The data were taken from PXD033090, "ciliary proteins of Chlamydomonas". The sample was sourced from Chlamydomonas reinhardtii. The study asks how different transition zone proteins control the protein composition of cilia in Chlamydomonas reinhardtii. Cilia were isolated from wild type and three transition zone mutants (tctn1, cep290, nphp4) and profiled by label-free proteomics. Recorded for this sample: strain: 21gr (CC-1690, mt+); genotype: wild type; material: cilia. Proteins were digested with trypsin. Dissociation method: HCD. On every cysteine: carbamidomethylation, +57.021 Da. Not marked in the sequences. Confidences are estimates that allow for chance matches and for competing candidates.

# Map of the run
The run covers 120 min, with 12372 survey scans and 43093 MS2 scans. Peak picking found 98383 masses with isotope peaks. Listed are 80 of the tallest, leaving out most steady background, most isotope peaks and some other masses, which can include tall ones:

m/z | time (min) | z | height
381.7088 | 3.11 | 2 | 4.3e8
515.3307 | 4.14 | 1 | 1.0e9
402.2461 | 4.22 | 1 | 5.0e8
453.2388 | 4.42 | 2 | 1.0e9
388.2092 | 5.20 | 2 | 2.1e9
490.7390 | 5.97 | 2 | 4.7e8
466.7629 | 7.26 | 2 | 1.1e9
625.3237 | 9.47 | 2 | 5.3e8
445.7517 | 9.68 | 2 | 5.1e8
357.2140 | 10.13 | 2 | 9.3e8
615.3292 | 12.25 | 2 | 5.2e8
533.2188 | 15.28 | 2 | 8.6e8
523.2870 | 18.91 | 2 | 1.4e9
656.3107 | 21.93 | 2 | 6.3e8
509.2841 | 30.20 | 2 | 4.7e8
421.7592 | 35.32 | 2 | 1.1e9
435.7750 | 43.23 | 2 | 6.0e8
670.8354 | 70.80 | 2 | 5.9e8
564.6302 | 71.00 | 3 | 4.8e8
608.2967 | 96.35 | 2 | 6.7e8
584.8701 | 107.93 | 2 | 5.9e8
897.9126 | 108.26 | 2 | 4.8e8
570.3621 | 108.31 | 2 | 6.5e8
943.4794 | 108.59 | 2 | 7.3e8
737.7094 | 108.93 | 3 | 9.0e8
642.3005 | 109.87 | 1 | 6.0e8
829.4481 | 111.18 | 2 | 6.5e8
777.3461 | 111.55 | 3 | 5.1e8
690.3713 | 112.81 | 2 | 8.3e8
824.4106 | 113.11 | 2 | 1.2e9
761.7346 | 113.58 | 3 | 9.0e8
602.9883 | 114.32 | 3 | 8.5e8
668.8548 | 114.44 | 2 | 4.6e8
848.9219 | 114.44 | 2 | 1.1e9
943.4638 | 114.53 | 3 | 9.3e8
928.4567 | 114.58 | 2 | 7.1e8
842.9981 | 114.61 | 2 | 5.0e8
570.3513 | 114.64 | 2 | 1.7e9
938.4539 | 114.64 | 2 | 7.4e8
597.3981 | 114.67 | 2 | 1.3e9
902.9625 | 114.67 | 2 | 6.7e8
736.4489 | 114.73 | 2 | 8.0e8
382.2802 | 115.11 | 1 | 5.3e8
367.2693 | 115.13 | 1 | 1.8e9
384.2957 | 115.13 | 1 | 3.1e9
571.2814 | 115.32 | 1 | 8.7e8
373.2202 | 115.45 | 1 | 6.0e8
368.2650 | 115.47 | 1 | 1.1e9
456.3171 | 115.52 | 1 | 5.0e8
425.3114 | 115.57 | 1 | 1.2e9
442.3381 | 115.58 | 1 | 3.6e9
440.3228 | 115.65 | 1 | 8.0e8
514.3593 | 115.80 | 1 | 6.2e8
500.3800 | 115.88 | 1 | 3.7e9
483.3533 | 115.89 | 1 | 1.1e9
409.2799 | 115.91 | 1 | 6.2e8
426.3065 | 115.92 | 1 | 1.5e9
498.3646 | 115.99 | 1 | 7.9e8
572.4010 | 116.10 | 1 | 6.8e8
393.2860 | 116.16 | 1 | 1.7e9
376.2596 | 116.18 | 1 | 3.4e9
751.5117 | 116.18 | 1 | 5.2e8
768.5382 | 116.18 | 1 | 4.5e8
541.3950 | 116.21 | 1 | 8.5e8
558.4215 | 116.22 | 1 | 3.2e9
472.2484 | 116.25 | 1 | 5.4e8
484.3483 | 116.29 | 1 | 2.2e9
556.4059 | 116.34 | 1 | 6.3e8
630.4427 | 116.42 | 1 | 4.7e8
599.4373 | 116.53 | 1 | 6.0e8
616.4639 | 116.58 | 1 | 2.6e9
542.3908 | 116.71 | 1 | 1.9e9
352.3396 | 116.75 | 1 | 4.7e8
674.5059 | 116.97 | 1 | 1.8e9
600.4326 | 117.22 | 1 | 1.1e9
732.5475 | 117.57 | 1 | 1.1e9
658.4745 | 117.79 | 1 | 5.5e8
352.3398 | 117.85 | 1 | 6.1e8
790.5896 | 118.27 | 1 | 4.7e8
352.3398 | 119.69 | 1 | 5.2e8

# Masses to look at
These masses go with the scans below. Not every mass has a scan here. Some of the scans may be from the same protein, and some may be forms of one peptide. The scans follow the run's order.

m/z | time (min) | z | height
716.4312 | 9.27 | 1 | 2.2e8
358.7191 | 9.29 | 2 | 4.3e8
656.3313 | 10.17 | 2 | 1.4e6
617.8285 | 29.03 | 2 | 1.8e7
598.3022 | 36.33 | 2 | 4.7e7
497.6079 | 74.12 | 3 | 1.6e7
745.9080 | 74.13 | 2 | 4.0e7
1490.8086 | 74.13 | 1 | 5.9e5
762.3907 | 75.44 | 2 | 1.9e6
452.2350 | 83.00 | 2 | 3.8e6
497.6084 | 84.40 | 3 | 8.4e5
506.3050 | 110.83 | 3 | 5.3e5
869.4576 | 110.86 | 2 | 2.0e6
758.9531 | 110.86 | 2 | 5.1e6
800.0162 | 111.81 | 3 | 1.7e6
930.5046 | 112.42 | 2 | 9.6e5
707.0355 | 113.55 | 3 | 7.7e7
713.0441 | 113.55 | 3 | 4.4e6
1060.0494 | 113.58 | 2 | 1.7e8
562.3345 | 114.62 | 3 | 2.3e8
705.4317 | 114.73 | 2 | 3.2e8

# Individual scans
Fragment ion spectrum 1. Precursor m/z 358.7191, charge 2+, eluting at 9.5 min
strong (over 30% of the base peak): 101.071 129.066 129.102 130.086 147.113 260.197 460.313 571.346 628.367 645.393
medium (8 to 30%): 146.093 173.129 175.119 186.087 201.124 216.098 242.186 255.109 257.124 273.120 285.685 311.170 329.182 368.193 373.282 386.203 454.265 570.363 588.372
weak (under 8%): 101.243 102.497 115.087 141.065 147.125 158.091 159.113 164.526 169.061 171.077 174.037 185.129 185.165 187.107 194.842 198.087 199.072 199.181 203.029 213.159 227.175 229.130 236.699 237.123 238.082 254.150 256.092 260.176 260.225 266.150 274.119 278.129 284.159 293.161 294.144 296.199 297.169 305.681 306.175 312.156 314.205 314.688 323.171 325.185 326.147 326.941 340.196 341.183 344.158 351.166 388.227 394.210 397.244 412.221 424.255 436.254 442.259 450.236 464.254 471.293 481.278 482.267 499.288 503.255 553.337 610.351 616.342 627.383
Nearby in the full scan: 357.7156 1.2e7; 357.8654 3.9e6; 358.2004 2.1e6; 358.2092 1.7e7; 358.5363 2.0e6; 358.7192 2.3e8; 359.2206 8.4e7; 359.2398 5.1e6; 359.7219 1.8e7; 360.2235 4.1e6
Candidates, best first:
#1 AGQSLLK	99%
Source protein: Uncharacterized protein (CHLRE_09g392867v5, A0A2K3DCH9)
Fragment annotation:
* 147.113 = y(1)
* 260.197 = y(2)
* 373.282 = y(3)
* 460.313 = y(4)
* 588.372 = y(5)
* 645.393 = y(6)
* 129.066 = b(2)
* 257.124 = b(3)
* 344.158 = b(4)
* 129.102 = y(1)-H2O
* 130.086 = y(1)-NH3
* 242.186 = y(2)-H2O
* 570.363 = y(5)-H2O
* 571.346 = y(5)-NH3
* 285.685 = y(5)-H2O(2+)
* 627.383 = y(6)-H2O
* 628.367 = y(6)-NH3
* 314.688 = y(6)-NH3(2+)
* 326.147 = b(4)-H2O
* 101.071 = a(2)
* 229.130 = a(3)
* 158.091 = int(GQ-CO)
* 173.129 = int(SL-CO)
* 186.087 = int(GQ)
* 198.087 = int(QS-H2O)
* 199.181 = int(LL-CO)
* 201.124 = int(SL)
* 216.098 = int(QS)
* 227.175 = int(LL)
* 255.109 = int(GQS-H2O)
* 273.120 = int(GQS)
* 296.199 = int(SLL-H2O)
* 311.170 = int(QSL-H2O)
* 314.205 = int(SLL)
* 329.182 = int(QSL)
* 386.203 = int(GQSL)

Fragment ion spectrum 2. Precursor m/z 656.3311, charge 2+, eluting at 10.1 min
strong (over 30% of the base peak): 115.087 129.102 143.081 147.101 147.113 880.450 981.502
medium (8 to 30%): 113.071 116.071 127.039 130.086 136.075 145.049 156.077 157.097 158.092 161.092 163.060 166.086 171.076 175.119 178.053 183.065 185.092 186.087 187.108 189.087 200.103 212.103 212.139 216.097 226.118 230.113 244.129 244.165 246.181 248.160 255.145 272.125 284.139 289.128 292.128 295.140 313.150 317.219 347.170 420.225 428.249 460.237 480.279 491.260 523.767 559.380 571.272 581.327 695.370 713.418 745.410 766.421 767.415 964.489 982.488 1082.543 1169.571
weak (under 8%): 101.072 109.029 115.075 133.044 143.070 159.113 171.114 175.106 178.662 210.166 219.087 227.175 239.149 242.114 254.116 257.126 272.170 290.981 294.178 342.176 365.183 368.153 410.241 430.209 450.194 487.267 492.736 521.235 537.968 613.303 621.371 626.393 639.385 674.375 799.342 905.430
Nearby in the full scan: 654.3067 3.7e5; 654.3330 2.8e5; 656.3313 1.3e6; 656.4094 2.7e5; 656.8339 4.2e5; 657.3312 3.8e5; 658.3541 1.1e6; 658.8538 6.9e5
Candidates, best first:
#1 AASTTNANTYAVK	99%
Source protein: Uncharacterized protein (CHLRE_09g392867v5, A0A2K3DCH9)
Fragment annotation:
* 147.113 = y(1)
* 246.181 = y(2)
* 317.219 = y(3)
* 480.279 = y(4)
* 581.327 = y(5)
* 695.370 = y(6)
* 880.450 = y(8)
* 981.502 = y(9)
* 1082.543 = y(10)
* 1169.571 = y(11)
* 143.081 = b(2)
* 230.113 = b(3)
* 129.102 = y(1)-H2O
* 130.086 = y(1)-NH3
* 212.103 = b(3)-H2O
* 313.150 = b(4)-H2O
* 115.087 = a(2)
* 450.194 = int(ANTY)
* 136.075 = immonium Y

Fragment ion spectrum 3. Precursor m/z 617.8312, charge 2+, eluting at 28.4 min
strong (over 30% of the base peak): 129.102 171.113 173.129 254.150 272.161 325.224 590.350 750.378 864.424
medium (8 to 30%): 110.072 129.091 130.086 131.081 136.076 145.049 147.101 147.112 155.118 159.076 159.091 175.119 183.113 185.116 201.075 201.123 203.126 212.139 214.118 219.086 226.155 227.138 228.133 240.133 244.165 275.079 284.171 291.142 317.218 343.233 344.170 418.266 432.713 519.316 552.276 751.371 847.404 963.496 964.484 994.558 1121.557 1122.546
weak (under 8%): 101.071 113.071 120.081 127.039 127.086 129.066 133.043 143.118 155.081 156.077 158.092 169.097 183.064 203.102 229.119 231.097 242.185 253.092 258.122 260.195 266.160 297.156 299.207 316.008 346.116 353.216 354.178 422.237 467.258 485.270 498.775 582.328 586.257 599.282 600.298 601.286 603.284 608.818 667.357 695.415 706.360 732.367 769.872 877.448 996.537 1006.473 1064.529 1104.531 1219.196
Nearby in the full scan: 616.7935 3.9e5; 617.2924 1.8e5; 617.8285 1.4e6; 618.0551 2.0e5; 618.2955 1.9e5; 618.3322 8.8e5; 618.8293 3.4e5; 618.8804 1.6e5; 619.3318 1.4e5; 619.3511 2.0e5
Candidates, best first:
#1 LGTVNCATTGIK	90%
Source protein: Uncharacterized protein (CHLRE_09g392867v5, A0A2K3DCH9)
Fragment annotation:
* 147.112 = y(1)
* 260.195 = y(2)
* 317.218 = y(3)
* 418.266 = y(4)
* 519.316 = y(5)
* 590.350 = y(6)
* 750.378 = y(7)
* 864.424 = y(8)
* 432.713 = y(8)(2+)
* 963.496 = y(9)
* 1064.529 = y(10)
* 1121.557 = y(11)
* 171.113 = b(2)
* 272.161 = b(3)
* 485.270 = b(5)
* 129.102 = y(1)-H2O
* 130.086 = y(1)-NH3
* 242.185 = y(2)-H2O
* 299.207 = y(3)-H2O
* 732.367 = y(7)-H2O
* 847.404 = y(8)-NH3
* 1104.531 = y(11)-NH3
* 552.276 = y(11)-H2O(2+)
* 254.150 = b(3)-H2O
* 353.216 = b(4)-H2O
* 467.258 = b(5)-H2O
* 143.118 = a(2)
* 244.165 = a(3)
* 608.818 = precursor-H2O(2+)
* 131.081 = int(GT-CO)
* 159.076 = int(GT)
* 173.129 = int(TV-CO)
* 183.113 = int(TV-H2O)
* 201.123 = int(TV)
* 203.102 = int(TT)
* 214.118 = int(VN)
* 275.079 = int(NC)
* 346.116 = int(NCA)
* 133.043 = immonium C(cam)

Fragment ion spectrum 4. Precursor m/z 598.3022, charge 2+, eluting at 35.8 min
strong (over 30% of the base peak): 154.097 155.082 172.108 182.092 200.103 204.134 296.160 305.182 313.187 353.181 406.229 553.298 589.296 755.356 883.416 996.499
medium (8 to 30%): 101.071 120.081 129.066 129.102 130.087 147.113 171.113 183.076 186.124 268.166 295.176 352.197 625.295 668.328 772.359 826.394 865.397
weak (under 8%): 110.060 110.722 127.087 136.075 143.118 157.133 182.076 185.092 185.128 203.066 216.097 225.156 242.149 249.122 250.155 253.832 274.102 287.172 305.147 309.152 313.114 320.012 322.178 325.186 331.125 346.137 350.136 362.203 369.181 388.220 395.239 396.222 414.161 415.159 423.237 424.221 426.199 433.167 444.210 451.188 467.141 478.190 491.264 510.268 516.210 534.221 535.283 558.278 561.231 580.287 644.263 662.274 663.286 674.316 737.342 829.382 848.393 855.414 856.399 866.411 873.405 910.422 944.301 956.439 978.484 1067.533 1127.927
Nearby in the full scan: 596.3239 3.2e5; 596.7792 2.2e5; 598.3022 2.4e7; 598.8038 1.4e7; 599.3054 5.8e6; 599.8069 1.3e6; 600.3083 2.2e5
Candidates, best first:
#1 QALGASDFTTGK	99%
Source protein: Uncharacterized protein (CHLRE_09g392867v5, A0A2K3DCH9)
Fragment annotation:
* 147.113 = y(1)
* 204.134 = y(2)
* 305.182 = y(3)
* 406.229 = y(4)
* 553.298 = y(5)
* 668.328 = y(6)
* 755.356 = y(7)
* 826.394 = y(8)
* 883.416 = y(9)
* 996.499 = y(10)
* 1067.533 = y(11)
* 200.103 = b(2)
* 313.187 = b(3)
* 129.102 = y(1)-H2O
* 130.087 = y(1)-NH3
* 186.124 = y(2)-H2O
* 287.172 = y(3)-H2O
* 388.220 = y(4)-H2O
* 535.283 = y(5)-H2O
* 737.342 = y(7)-H2O
* 369.181 = y(7)-H2O(2+)
* 865.397 = y(9)-H2O
* 978.484 = y(10)-H2O
* 182.092 = b(2)-H2O
* 183.076 = b(2)-NH3
* 295.176 = b(3)-H2O
* 296.160 = b(3)-NH3
* 352.197 = b(4)-H2O
* 353.181 = b(4)-NH3
* 423.237 = b(5)-H2O
* 424.221 = b(5)-NH3
* 510.268 = b(6)-H2O
* 625.295 = b(7)-H2O
* 772.359 = b(8)-H2O
* 873.405 = b(9)-H2O
* 101.071 = a(1)
* 172.108 = a(2)
* 589.296 = precursor-H2O(2+)
* 129.066 = int(GA)
* 143.118 = int(LG-CO)
* 157.133 = int(AL-CO)
* 171.113 = int(LG)
* 185.128 = int(AL)
* 203.066 = int(SD)
* 216.097 = int(GAS)
* 242.149 = int(ALG)
* 249.122 = int(FT)
* 274.102 = int(ASD)
* 331.125 = int(GASD)
* 350.136 = int(SDF)
* 120.081 = immonium F

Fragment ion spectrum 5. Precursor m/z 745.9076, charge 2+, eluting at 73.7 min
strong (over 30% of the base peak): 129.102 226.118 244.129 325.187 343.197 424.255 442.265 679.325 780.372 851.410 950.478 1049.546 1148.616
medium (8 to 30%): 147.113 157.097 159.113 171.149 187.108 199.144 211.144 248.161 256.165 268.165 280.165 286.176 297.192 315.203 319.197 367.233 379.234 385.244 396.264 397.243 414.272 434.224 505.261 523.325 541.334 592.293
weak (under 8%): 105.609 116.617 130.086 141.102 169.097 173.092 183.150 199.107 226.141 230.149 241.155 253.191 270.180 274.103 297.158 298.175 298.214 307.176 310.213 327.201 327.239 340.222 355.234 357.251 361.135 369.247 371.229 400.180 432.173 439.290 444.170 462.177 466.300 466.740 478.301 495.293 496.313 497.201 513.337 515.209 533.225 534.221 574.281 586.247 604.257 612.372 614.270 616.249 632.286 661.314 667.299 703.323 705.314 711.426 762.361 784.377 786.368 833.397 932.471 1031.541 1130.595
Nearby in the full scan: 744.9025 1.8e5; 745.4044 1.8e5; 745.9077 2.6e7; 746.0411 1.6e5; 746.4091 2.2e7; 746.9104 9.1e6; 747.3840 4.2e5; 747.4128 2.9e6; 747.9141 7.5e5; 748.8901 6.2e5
Candidates, best first:
#1 GVSVVVVATSSADATK	99%
Source protein: Uncharacterized protein (CHLRE_09g392867v5, A0A2K3DCH9)
Fragment annotation:
* 147.113 = y(1)
* 248.161 = y(2)
* 319.197 = y(3)
* 434.224 = y(4)
* 505.261 = y(5)
* 592.293 = y(6)
* 679.325 = y(7)
* 780.372 = y(8)
* 851.410 = y(9)
* 950.478 = y(10)
* 1049.546 = y(11)
* 1148.616 = y(12)
* 157.097 = b(2)
* 244.129 = b(3)
* 343.197 = b(4)
* 442.265 = b(5)
* 541.334 = b(6)
* 130.086 = y(1)-NH3
* 230.149 = y(2)-H2O
* 574.281 = y(6)-H2O
* 661.314 = y(7)-H2O
* 762.361 = y(8)-H2O
* 833.397 = y(9)-H2O
* 932.471 = y(10)-H2O
* 466.740 = y(10)-H2O(2+)
* 1031.541 = y(11)-H2O
* 1130.595 = y(12)-H2O
* 226.118 = b(3)-H2O
* 325.187 = b(4)-H2O
* 424.255 = b(5)-H2O
* 523.325 = b(6)-H2O
* 129.102 = a(2)
* 315.203 = a(4)
* 414.272 = a(5)
* 513.337 = a(6)
* 159.113 = int(VS-CO)
* 169.097 = int(VS-H2O)
* 171.149 = int(VV-CO)
* 173.092 = int(AT)
* 187.108 = int(VS)
* 199.144 = int(VV)
* 268.165 = int(VSV-H2O)
* 270.180 = int(VVA)
* 274.103 = int(SAD)
* 286.176 = int(VSV)
* 298.214 = int(VVV)
* 361.135 = int(SSAD)
* 369.247 = int(VVVA)
* 371.229 = int(VVAT)
* 385.244 = int(VSVV)

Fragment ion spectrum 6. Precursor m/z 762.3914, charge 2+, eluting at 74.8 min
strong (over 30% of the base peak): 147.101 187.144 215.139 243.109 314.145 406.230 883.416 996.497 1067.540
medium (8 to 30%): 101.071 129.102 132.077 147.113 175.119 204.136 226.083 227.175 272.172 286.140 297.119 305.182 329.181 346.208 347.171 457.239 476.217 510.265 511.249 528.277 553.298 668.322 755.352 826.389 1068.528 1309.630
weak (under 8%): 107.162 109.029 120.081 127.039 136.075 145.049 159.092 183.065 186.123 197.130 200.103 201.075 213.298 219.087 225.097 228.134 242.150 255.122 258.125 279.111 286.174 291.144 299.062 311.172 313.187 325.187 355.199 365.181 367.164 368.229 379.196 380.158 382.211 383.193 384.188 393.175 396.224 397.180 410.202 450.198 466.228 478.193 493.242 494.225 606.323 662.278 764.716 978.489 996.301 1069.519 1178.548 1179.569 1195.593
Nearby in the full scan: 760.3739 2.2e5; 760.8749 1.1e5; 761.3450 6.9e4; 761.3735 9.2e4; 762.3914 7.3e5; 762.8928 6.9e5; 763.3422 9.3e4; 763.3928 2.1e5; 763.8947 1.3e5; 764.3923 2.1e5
Against scan 4, this peptide measures about 328.18 Da heavier. Recurring here: scan 4's y(4), y(5), y(6), y(7), y(8), y(9), y(10) and y(11). Shifted by that mass: that scan's b(2) to 528.277 (b(5) here).
Candidates, best first:
#1 TLNQALGASDFTTGK	99%
Source protein: Uncharacterized protein (CHLRE_09g392867v5, A0A2K3DCH9)
Fragment annotation:
* 147.113 = y(1)
* 204.136 = y(2)
* 305.182 = y(3)
* 406.230 = y(4)
* 553.298 = y(5)
* 668.322 = y(6)
* 755.352 = y(7)
* 826.389 = y(8)
* 883.416 = y(9)
* 996.497 = y(10)
* 1067.540 = y(11)
* 1195.593 = y(12)
* 1309.630 = y(13)
* 215.139 = b(2)
* 329.181 = b(3)
* 457.239 = b(4)
* 528.277 = b(5)
* 129.102 = y(1)-H2O
* 186.123 = y(2)-H2O
* 978.489 = y(10)-H2O
* 197.130 = b(2)-H2O
* 311.172 = b(3)-H2O
* 510.265 = b(5)-H2O
* 511.249 = b(5)-NH3
* 187.144 = a(2)
* 200.103 = int(QA)
* 228.134 = int(LN)
* 242.150 = int(ALG)
* 243.109 = int(NQ)
* 313.187 = int(QAL)
* 314.145 = int(NQA)
* 101.071 = immonium Q
* 120.081 = immonium F

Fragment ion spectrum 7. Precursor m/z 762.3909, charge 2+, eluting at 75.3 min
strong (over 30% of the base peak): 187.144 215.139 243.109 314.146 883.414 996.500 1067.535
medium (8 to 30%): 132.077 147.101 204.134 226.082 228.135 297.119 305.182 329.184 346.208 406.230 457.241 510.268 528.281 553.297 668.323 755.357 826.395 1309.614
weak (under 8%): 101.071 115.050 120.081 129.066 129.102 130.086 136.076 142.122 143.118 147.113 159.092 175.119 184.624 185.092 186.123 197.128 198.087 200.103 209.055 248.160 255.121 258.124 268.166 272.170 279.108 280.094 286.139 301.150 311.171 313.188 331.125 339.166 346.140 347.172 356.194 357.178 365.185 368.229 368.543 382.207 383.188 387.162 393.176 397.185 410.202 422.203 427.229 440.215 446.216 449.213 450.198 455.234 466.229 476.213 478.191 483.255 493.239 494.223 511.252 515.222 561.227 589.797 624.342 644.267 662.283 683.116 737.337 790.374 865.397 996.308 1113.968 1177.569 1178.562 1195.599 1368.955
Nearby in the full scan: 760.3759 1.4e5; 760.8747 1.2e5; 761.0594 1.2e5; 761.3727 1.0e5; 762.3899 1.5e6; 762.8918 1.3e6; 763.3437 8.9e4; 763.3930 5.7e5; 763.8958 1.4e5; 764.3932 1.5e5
The same precursor as scan 6. Recurring here: that scan's y(5), y(6), y(7), y(8), y(9), y(10), y(11) and y(12).
Candidates, best first:
#1 TLNQALGASDFTTGK	99%
Source protein: Uncharacterized protein (CHLRE_09g392867v5, A0A2K3DCH9)
Fragment annotation:
* 147.113 = y(1)
* 204.134 = y(2)
* 305.182 = y(3)
* 406.230 = y(4)
* 553.297 = y(5)
* 668.323 = y(6)
* 755.357 = y(7)
* 826.395 = y(8)
* 883.414 = y(9)
* 996.500 = y(10)
* 1067.535 = y(11)
* 1195.599 = y(12)
* 215.139 = b(2)
* 329.184 = b(3)
* 457.241 = b(4)
* 528.281 = b(5)
* 129.102 = y(1)-H2O
* 130.086 = y(1)-NH3
* 186.123 = y(2)-H2O
* 865.397 = y(9)-H2O
* 1178.562 = y(12)-NH3
* 197.128 = b(2)-H2O
* 311.171 = b(3)-H2O
* 440.215 = b(4)-NH3
* 510.268 = b(5)-H2O
* 511.252 = b(5)-NH3
* 187.144 = a(2)
* 129.066 = int(GA)
* 200.103 = int(QA)
* 228.135 = int(LN)
* 243.109 = int(NQ)
* 313.188 = int(QAL)
* 314.146 = int(NQA)
* 331.125 = int(GASD)
* 356.194 = int(LNQ)
* 427.229 = int(LNQA)
* 101.071 = immonium Q
* 120.081 = immonium F

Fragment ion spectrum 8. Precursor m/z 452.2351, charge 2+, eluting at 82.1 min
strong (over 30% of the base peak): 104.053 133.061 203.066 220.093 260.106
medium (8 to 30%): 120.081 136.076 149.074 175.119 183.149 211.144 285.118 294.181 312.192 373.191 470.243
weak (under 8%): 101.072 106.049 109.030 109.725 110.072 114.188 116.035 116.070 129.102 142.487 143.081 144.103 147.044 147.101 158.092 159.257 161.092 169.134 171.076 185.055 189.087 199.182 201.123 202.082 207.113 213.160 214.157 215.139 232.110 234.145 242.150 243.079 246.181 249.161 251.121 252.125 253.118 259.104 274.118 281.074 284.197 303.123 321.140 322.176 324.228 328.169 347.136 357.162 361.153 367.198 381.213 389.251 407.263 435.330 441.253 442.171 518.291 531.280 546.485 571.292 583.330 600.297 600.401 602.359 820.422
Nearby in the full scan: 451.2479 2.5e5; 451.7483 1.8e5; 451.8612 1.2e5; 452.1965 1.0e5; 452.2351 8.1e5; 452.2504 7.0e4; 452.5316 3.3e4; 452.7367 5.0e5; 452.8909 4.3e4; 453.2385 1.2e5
Candidates, best first:
#1 MQLPLTSN	99%
Source protein: Uncharacterized protein (CHLRE_09g392867v5, A0A2K3DCH9)
Fragment annotation:
* 133.061 = y(1)
* 220.093 = y(2)
* 321.140 = y(3)
* 531.280 = y(5)
* 260.106 = b(2)
* 373.191 = b(3)
* 470.243 = b(4)
* 583.330 = b(5)
* 116.035 = y(1)-NH3
* 202.082 = y(2)-H2O
* 203.066 = y(2)-NH3
* 243.079 = b(2)-NH3
* 232.110 = a(2)
* 161.092 = int(TS-CO)
* 171.076 = int(TS-H2O)
* 183.149 = int(LP-CO)
* 189.087 = int(TS)
* 211.144 = int(LP)
* 214.157 = int(QL-CO)
* 215.139 = int(LT)
* 242.150 = int(QL)
* 294.181 = int(PLT-H2O)
* 312.192 = int(PLT)
* 324.228 = int(LPL)
* 101.072 = immonium Q
* 104.053 = immonium M

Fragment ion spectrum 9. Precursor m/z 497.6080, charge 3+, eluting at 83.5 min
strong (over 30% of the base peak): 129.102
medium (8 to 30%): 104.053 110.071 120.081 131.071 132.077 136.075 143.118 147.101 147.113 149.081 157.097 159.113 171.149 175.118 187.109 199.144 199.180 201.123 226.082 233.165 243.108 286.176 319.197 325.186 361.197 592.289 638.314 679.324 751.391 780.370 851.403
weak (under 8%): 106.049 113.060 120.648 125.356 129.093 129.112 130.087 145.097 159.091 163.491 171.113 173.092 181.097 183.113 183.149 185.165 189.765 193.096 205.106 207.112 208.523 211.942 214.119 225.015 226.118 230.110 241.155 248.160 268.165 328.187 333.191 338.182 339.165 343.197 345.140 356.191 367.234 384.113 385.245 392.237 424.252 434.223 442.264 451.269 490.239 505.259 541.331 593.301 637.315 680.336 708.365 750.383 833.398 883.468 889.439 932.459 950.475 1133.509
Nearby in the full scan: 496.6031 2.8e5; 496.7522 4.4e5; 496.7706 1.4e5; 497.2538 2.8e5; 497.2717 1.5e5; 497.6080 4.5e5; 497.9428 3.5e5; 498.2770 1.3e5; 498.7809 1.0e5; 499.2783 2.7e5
The same neutral mass as scan 5, at another charge, but 10 min later. Recurring here: scan 5's y(3), y(4), y(5), y(6), y(7), y(8), y(9) and y(10).
Candidates, best first:
#1 GVSVVVVATSSADATK	99%
Source protein: Uncharacterized protein (CHLRE_09g392867v5, A0A2K3DCH9)
Fragment annotation:
* 147.113 = y(1)
* 248.160 = y(2)
* 319.197 = y(3)
* 434.223 = y(4)
* 505.259 = y(5)
* 592.289 = y(6)
* 679.324 = y(7)
* 780.370 = y(8)
* 851.403 = y(9)
* 950.475 = y(10)
* 157.097 = b(2)
* 343.197 = b(4)
* 442.264 = b(5)
* 541.331 = b(6)
* 130.087 = y(1)-NH3
* 833.398 = y(9)-H2O
* 932.459 = y(10)-H2O
* 226.118 = b(3)-H2O
* 325.186 = b(4)-H2O
* 424.252 = b(5)-H2O
* 129.102 = a(2)
* 268.165 = int(VSV-H2O)
* 286.176 = int(VSV)
* 345.140 = int(SADA)
* 385.245 = int(VSVV)

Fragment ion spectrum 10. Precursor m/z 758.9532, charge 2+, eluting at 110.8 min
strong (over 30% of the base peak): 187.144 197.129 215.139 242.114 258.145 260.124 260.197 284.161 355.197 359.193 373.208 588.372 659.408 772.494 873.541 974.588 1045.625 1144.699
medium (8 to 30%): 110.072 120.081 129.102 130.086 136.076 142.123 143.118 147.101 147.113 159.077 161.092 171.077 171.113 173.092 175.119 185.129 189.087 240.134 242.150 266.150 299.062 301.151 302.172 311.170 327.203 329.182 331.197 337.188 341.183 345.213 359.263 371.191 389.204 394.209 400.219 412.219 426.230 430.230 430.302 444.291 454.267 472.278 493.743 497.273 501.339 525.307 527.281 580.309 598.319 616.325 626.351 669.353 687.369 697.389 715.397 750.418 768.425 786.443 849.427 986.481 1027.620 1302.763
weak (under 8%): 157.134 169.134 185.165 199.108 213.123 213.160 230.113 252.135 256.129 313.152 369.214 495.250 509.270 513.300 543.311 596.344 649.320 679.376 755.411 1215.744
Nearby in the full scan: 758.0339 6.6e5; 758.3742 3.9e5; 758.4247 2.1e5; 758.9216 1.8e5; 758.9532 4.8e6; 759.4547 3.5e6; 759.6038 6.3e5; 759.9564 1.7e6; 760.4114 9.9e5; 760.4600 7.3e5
Candidates, best first:
#1 ITSAVATTIASAAVIK	99%
Source protein: Uncharacterized protein (CHLRE_09g392867v5, A0A2K3DCH9)
Fragment annotation:
* 147.113 = y(1)
* 260.197 = y(2)
* 359.263 = y(3)
* 430.302 = y(4)
* 501.339 = y(5)
* 588.372 = y(6)
* 659.408 = y(7)
* 772.494 = y(8)
* 873.541 = y(9)
* 974.588 = y(10)
* 1045.625 = y(11)
* 1144.699 = y(12)
* 1302.763 = y(14)
* 215.139 = b(2)
* 302.172 = b(3)
* 373.208 = b(4)
* 472.278 = b(5)
* 543.311 = b(6)
* 129.102 = y(1)-H2O
* 130.086 = y(1)-NH3
* 1027.620 = y(11)-H2O
* 197.129 = b(2)-H2O
* 284.161 = b(3)-H2O
* 355.197 = b(4)-H2O
* 454.267 = b(5)-H2O
* 525.307 = b(6)-H2O
* 626.351 = b(7)-H2O
* 187.144 = a(2)
* 345.213 = a(4)
* 143.118 = int(AV-CO)
* 157.134 = int(IA-CO)
* 159.077 = int(SA)
* 161.092 = int(TS-CO)
* 171.077 = int(TS-H2O)
* 171.113 = int(AV)
* 173.092 = int(AT)
* 185.129 = int(IA)
* 185.165 = int(VI-CO)
* 189.087 = int(TS)
* 213.160 = int(VI)
* 230.113 = int(ASA)
* 240.134 = int(SAV-H2O)
* 242.114 = int(TSA-H2O)
* 242.150 = int(AVA)
* 258.145 = int(SAV)
* 260.124 = int(TSA)
* 301.151 = int(ASAA)
* 329.182 = int(SAVA)
* 359.193 = int(TSAV)

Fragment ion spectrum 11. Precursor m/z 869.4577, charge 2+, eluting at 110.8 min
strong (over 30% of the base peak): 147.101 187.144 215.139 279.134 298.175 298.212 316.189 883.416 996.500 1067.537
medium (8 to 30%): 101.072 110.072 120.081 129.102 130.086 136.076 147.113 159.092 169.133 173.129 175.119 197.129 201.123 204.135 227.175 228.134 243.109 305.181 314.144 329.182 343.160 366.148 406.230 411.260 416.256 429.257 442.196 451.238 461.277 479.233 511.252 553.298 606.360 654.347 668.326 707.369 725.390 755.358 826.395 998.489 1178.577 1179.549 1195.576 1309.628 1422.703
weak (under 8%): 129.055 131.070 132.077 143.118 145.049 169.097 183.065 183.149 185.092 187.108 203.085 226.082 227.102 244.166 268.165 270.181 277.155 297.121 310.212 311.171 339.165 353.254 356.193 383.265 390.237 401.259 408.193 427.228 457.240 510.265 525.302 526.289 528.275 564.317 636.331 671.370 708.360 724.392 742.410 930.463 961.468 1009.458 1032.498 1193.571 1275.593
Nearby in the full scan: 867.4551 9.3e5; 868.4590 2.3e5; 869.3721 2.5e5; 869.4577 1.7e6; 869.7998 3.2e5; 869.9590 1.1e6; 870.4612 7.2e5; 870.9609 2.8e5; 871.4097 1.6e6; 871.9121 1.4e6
Relative to scan 6, this peptide measures about 214.13 Da heavier. Shared peaks include scan 6's y(5), y(6), y(7), y(8), y(9), y(10), y(11) and y(13). Shifted by that mass: that scan's b(4) to 671.370 (b(6) here), b(5) to 742.410 (b(7) here).
Candidates, best first:
#1 TLTLNQALGASDFTTGK	99%
Source protein: Uncharacterized protein (CHLRE_09g392867v5, A0A2K3DCH9)
Fragment annotation:
* 147.113 = y(1)
* 204.135 = y(2)
* 305.181 = y(3)
* 406.230 = y(4)
* 553.298 = y(5)
* 668.326 = y(6)
* 755.358 = y(7)
* 826.395 = y(8)
* 883.416 = y(9)
* 996.500 = y(10)
* 1067.537 = y(11)
* 1309.628 = y(13)
* 215.139 = b(2)
* 316.189 = b(3)
* 671.370 = b(6)
* 742.410 = b(7)
* 129.102 = y(1)-H2O
* 130.086 = y(1)-NH3
* 187.108 = y(2)-NH3
* 1178.577 = y(12)-NH3
* 197.129 = b(2)-H2O
* 298.175 = b(3)-H2O
* 411.260 = b(4)-H2O
* 525.302 = b(5)-H2O
* 526.289 = b(5)-NH3
* 654.347 = b(6)-NH3
* 724.392 = b(7)-H2O
* 725.390 = b(7)-NH3
* 187.144 = a(2)
* 228.134 = int(LN)
* 243.109 = int(NQ)
* 311.171 = int(TLN-H2O)
* 314.144 = int(NQA)
* 329.182 = int(TLN)
* 356.193 = int(LNQ)
* 427.228 = int(LNQA)
* 457.240 = int(TLNQ)
* 101.072 = immonium Q
* 120.081 = immonium F

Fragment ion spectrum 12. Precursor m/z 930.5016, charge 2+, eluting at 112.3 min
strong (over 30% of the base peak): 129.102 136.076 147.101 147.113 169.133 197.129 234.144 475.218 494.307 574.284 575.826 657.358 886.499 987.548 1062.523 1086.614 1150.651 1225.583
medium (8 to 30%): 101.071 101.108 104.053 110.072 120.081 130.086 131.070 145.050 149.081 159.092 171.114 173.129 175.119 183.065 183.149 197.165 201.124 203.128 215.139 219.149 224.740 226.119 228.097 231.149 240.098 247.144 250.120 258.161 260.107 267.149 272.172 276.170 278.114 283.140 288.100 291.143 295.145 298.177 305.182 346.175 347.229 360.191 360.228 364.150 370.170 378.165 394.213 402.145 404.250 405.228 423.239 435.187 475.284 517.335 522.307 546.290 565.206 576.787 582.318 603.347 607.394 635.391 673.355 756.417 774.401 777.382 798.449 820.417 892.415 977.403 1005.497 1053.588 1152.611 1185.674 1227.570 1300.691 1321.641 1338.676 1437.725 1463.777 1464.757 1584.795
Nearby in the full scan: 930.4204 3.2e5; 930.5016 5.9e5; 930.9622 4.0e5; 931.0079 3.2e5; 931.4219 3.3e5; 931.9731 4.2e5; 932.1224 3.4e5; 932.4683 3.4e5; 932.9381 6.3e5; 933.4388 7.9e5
Candidates, best first:
#1 SIPVYDVVTPGQSIVSAK	90%
Source protein: Uncharacterized protein (CHLRE_09g392867v5, A0A2K3DCH9)
Fragment annotation:
* 147.113 = y(1)
* 305.182 = y(3)
* 404.250 = y(4)
* 517.335 = y(5)
* 886.499 = y(9)
* 987.548 = y(10)
* 1086.614 = y(11)
* 1185.674 = y(12)
* 1463.777 = y(14)
* 201.124 = b(2)
* 298.177 = b(3)
* 774.401 = b(7)
* 129.102 = y(1)-H2O
* 130.086 = y(1)-NH3
* 173.129 = a(2)
* 101.071 = immonium Q
* 101.108 = immonium K
* 136.076 = immonium Y

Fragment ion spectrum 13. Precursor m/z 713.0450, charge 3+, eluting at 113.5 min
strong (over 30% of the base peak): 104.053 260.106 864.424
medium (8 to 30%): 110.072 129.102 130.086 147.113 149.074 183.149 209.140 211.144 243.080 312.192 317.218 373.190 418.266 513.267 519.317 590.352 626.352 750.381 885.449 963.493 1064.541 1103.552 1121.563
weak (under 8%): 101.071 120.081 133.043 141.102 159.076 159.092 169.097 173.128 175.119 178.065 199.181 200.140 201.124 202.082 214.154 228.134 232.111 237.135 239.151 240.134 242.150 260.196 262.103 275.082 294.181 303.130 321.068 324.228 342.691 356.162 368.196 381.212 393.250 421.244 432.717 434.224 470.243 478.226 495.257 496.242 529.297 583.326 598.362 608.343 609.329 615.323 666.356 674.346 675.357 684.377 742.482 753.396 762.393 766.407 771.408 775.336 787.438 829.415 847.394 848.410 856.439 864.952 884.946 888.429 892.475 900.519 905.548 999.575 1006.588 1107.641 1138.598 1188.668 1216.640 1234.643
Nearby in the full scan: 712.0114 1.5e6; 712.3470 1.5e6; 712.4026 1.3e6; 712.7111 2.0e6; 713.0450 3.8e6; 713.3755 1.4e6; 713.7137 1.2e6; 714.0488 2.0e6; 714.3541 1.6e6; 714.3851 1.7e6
Candidates, best first:
#1 MQLP(ox)LTSNLGTVNCATTGIK as its M+2 isotope	90%
Source protein: Uncharacterized protein (CHLRE_09g392867v5, A0A2K3DCH9)
Fragment annotation:
* 147.113 = y(1)
* 260.196 = y(2)
* 317.218 = y(3)
* 418.266 = y(4)
* 519.317 = y(5)
* 590.352 = y(6)
* 750.381 = y(7)
* 864.424 = y(8)
* 432.717 = y(8)(2+)
* 963.493 = y(9)
* 1064.541 = y(10)
* 1121.563 = y(11)
* 1234.643 = y(12)
* 260.106 = b(2)
* 373.190 = b(3)
* 129.102 = y(1)-H2O
* 130.086 = y(1)-NH3
* 201.124 = y(4)-NH3(2+)
* 847.394 = y(8)-NH3
* 1103.552 = y(11)-H2O
* 1216.640 = y(12)-H2O
* 243.080 = b(2)-NH3
* 356.162 = b(3)-NH3
* 232.111 = a(2)
* 159.076 = int(GT)
* 200.140 = int(NL-CO)
* 202.082 = int(SN)
* 214.154 = int(QL-CO)
* 228.134 = int(NL)
* 242.150 = int(QL)
* 275.082 = int(NC)
* 303.130 = int(TSN)
* 101.071 = immonium Q
* 104.053 = immonium M
* 133.043 = immonium C(cam)

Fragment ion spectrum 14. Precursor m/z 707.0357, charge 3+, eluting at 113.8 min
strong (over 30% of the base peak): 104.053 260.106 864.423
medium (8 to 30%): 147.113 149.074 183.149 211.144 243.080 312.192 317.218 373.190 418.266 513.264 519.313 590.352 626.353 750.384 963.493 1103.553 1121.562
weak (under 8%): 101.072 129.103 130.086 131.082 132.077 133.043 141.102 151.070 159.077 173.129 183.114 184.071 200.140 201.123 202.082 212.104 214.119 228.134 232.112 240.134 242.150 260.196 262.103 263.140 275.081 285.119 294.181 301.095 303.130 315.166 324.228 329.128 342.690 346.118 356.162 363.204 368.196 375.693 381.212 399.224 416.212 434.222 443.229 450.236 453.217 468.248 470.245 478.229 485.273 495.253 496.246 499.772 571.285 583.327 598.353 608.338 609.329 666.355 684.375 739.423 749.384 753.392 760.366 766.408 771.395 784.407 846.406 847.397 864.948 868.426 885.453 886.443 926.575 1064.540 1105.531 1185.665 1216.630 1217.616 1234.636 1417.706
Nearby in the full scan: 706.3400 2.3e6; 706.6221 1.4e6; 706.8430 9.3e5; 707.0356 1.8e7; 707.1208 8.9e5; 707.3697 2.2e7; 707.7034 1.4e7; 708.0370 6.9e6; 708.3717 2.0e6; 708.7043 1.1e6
Relative to scan 3, the neutral mass is about 884.44 Da heavier. The peaks in common include scan 3's y(4), y(5), y(6), y(7), y(8), y(9), y(10) and y(11).
Candidates, best first:
#1 MQLPLTSNLGTVNCATTGIK	99%
Source protein: Uncharacterized protein (CHLRE_09g392867v5, A0A2K3DCH9)
Fragment annotation:
* 147.113 = y(1)
* 260.196 = y(2)
* 317.218 = y(3)
* 418.266 = y(4)
* 519.313 = y(5)
* 590.352 = y(6)
* 750.384 = y(7)
* 375.693 = y(7)(2+)
* 864.423 = y(8)
* 963.493 = y(9)
* 1064.540 = y(10)
* 1121.562 = y(11)
* 1234.636 = y(12)
* 260.106 = b(2)
* 373.190 = b(3)
* 470.245 = b(4)
* 583.327 = b(5)
* 684.375 = b(6)
* 885.453 = b(8)
* 129.103 = y(1)-H2O
* 130.086 = y(1)-NH3
* 201.123 = y(4)-NH3(2+)
* 846.406 = y(8)-H2O
* 847.397 = y(8)-NH3
* 1103.553 = y(11)-H2O
* 1216.630 = y(12)-H2O
* 1217.616 = y(12)-NH3
* 1417.706 = y(14)-H2O
* 864.948 = y(17)-H2O(2+)
* 243.080 = b(2)-NH3
* 356.162 = b(3)-NH3
* 453.217 = b(4)-NH3
* 753.392 = b(7)-H2O
* 868.426 = b(8)-NH3
* 232.112 = a(2)
* 131.082 = int(GT-CO)
* 159.077 = int(GT)
* 183.149 = int(LP-CO)
* 184.071 = int(SN-H2O)
* 200.140 = int(NL-CO)
* 202.082 = int(SN)
* 211.144 = int(LP)
* 214.119 = int(VN)
* 228.134 = int(NL)
* 242.150 = int(QL)
* 275.081 = int(NC)
* 285.119 = int(TSN-H2O)
* 294.181 = int(PLT-H2O)
* 303.130 = int(TSN)
* 312.192 = int(PLT)
* 315.166 = int(SNL)
* 324.228 = int(LPL)
* 346.118 = int(NCA)
* 399.224 = int(PLTS)
* 416.212 = int(LTSN)
* 513.264 = int(PLTSN)
* 626.353 = int(PLTSNL)
* 101.072 = immonium Q
* 104.053 = immonium M
* 133.043 = immonium C(cam)

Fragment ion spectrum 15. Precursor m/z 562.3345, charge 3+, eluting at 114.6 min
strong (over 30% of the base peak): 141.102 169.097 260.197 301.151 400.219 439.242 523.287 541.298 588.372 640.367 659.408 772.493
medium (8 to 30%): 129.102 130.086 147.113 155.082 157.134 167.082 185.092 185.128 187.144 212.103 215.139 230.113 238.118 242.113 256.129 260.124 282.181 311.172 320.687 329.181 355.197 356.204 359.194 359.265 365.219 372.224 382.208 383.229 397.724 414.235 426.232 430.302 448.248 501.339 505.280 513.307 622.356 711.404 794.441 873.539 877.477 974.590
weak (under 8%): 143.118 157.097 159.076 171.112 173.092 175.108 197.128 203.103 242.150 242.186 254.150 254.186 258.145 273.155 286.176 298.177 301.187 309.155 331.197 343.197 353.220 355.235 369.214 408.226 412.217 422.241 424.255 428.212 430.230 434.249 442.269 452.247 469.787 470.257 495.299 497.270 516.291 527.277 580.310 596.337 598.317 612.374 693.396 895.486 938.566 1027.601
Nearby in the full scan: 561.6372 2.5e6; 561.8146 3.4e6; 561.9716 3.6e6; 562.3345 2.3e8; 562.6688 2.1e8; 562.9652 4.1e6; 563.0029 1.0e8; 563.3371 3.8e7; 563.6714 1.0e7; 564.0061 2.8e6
Compared with scan 10, the neutral mass is about 168.09 Da heavier. Recurring here: scan 10's y(3), y(4), y(5), y(6), y(7), y(8), y(9) and y(10). Shifted by that mass: scan 10's b(2) to 383.229 (b(4) here), b(3) to 470.257 (b(5) here), b(4) to 541.298 (b(6) here), b(5) to 640.367 (b(7) here), b(6) to 711.404 (b(8) here).
Candidates, best first:
#1 PAITSAVATTIASAAVIK	99%
Source protein: Uncharacterized protein (CHLRE_09g392867v5, A0A2K3DCH9)
Fragment annotation:
* 147.113 = y(1)
* 260.197 = y(2)
* 359.265 = y(3)
* 430.302 = y(4)
* 501.339 = y(5)
* 588.372 = y(6)
* 659.408 = y(7)
* 772.493 = y(8)
* 873.539 = y(9)
* 974.590 = y(10)
* 169.097 = b(2)
* 282.181 = b(3)
* 383.229 = b(4)
* 470.257 = b(5)
* 541.298 = b(6)
* 640.367 = b(7)
* 711.404 = b(8)
* 129.102 = y(1)-H2O
* 130.086 = y(1)-NH3
* 242.186 = y(2)-H2O
* 286.176 = y(6)-NH3(2+)
* 365.219 = b(4)-H2O
* 452.247 = b(5)-H2O
* 523.287 = b(6)-H2O
* 622.356 = b(7)-H2O
* 693.396 = b(8)-H2O
* 794.441 = b(9)-H2O
* 895.486 = b(10)-H2O
* 141.102 = a(2)
* 254.186 = a(3)
* 355.235 = a(4)
* 442.269 = a(5)
* 612.374 = a(7)
* 143.118 = int(AV-CO)
* 155.082 = int(AT-H2O)
* 157.134 = int(AI-CO)
* 159.076 = int(SA)
* 171.112 = int(AV)
* 173.092 = int(AT)
* 175.108 = int(TT-CO)
* 185.092 = int(TT-H2O)
* 185.128 = int(AI)
* 187.144 = int(IT-CO)
* 197.128 = int(IT-H2O)
* 203.103 = int(TT)
* 212.103 = int(ASA-H2O)
* 215.139 = int(IT)
* 230.113 = int(ASA)
* 242.113 = int(TSA-H2O)
* 242.150 = int(AVA)
* 258.145 = int(SAV)
* 260.124 = int(TSA)
* 301.151 = int(ASAA)
* 329.181 = int(SAVA)
* 343.197 = int(AVAT)
* 359.194 = int(TSAV)

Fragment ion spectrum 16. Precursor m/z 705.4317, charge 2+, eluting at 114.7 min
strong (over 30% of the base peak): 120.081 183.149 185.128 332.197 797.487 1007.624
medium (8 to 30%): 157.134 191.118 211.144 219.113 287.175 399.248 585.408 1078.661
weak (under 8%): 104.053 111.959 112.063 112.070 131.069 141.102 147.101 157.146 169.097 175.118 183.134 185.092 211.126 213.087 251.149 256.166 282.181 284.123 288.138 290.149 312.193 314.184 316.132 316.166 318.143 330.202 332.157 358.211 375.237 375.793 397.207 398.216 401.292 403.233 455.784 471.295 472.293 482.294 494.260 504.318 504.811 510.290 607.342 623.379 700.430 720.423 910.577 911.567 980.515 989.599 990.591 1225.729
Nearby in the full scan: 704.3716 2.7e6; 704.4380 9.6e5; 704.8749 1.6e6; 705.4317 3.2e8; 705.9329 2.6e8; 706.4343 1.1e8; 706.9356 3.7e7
Candidates, best first:
#1 LAFAPLPDALLIR	99%
Source protein: Uncharacterized protein (CHLRE_09g392867v5, A0A2K3DCH9)
Fragment annotation:
* 175.118 = y(1)
* 401.292 = y(3)
* 585.408 = y(5)
* 700.430 = y(6)
* 797.487 = y(7)
* 399.248 = y(7)(2+)
* 910.577 = y(8)
* 455.784 = y(8)(2+)
* 1007.624 = y(9)
* 504.318 = y(9)(2+)
* 1078.661 = y(10)
* 1225.729 = y(11)
* 185.128 = b(2)
* 332.197 = b(3)
* 403.233 = b(4)
* 990.591 = y(9)-NH3
* 314.184 = b(3)-H2O
* 157.134 = a(2)
* 375.237 = a(4)
* 141.102 = int(AP-CO)
* 169.097 = int(AP)
* 183.149 = int(PL-CO)
* 185.092 = int(PD-CO)
* 191.118 = int(AF-CO)
* 211.144 = int(PL)
* 213.087 = int(PD)
* 219.113 = int(AF)
* 282.181 = int(APL)
* 284.123 = int(PDA)
* 290.149 = int(AFA)
* 316.166 = int(FAP)
* 397.207 = int(LPDA)
* 494.260 = int(PLPDA)
* 510.290 = int(PDALL)
* 607.342 = int(PLPDAL)
* 623.379 = int(PDALLI)
* 120.081 = immonium F

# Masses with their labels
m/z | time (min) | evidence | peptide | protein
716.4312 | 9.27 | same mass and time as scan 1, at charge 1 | AGQSLLK | Uncharacterized protein (A0A2K3DCH9)
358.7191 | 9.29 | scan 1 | AGQSLLK | Uncharacterized protein (A0A2K3DCH9)
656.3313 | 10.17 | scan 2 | AASTTNANTYAVK | Uncharacterized protein (A0A2K3DCH9)
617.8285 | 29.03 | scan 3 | LGTVNCATTGIK | Uncharacterized protein (A0A2K3DCH9)
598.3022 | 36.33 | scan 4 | QALGASDFTTGK | Uncharacterized protein (A0A2K3DCH9)
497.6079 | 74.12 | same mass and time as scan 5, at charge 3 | GVSVVVVATSSADATK | Uncharacterized protein (A0A2K3DCH9)
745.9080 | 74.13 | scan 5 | GVSVVVVATSSADATK | Uncharacterized protein (A0A2K3DCH9)
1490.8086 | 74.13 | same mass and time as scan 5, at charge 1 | GVSVVVVATSSADATK | Uncharacterized protein (A0A2K3DCH9)
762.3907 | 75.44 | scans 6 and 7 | TLNQALGASDFTTGK | Uncharacterized protein (A0A2K3DCH9)
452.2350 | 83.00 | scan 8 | MQLPLTSN | Uncharacterized protein (A0A2K3DCH9)
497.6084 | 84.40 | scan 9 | GVSVVVVATSSADATK | Uncharacterized protein (A0A2K3DCH9)
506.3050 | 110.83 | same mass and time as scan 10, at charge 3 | ITSAVATTIASAAVIK | Uncharacterized protein (A0A2K3DCH9)
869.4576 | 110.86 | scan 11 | TLTLNQALGASDFTTGK | Uncharacterized protein (A0A2K3DCH9)
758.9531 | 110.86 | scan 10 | ITSAVATTIASAAVIK | Uncharacterized protein (A0A2K3DCH9)
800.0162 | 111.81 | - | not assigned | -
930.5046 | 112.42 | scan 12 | SIPVYDVVTPGQSIVSAK | Uncharacterized protein (A0A2K3DCH9)
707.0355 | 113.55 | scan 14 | MQLPLTSNLGTVNCATTGIK | Uncharacterized protein (A0A2K3DCH9)
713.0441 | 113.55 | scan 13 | MQLP(ox)LTSNLGTVNCATTGIK as its M+2 isotope | Uncharacterized protein (A0A2K3DCH9)
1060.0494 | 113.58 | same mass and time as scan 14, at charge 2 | MQLPLTSNLGTVNCATTGIK | Uncharacterized protein (A0A2K3DCH9)
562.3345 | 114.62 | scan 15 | PAITSAVATTIASAAVIK | Uncharacterized protein (A0A2K3DCH9)
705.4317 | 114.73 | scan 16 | LAFAPLPDALLIR | Uncharacterized protein (A0A2K3DCH9)

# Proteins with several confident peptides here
- Scans 1, 2, 3, 4, 5, 6, 7, 8, 9, 10, 11, 12, 13, 14, 15 and 16: 13 peptides of Uncharacterized protein (CHLRE_09g392867v5, A0A2K3DCH9). These scans cover residues 2314-2326, 2333-2339, 2349-2399, 2428-2460 and 2478-2495 of its 4389 residues.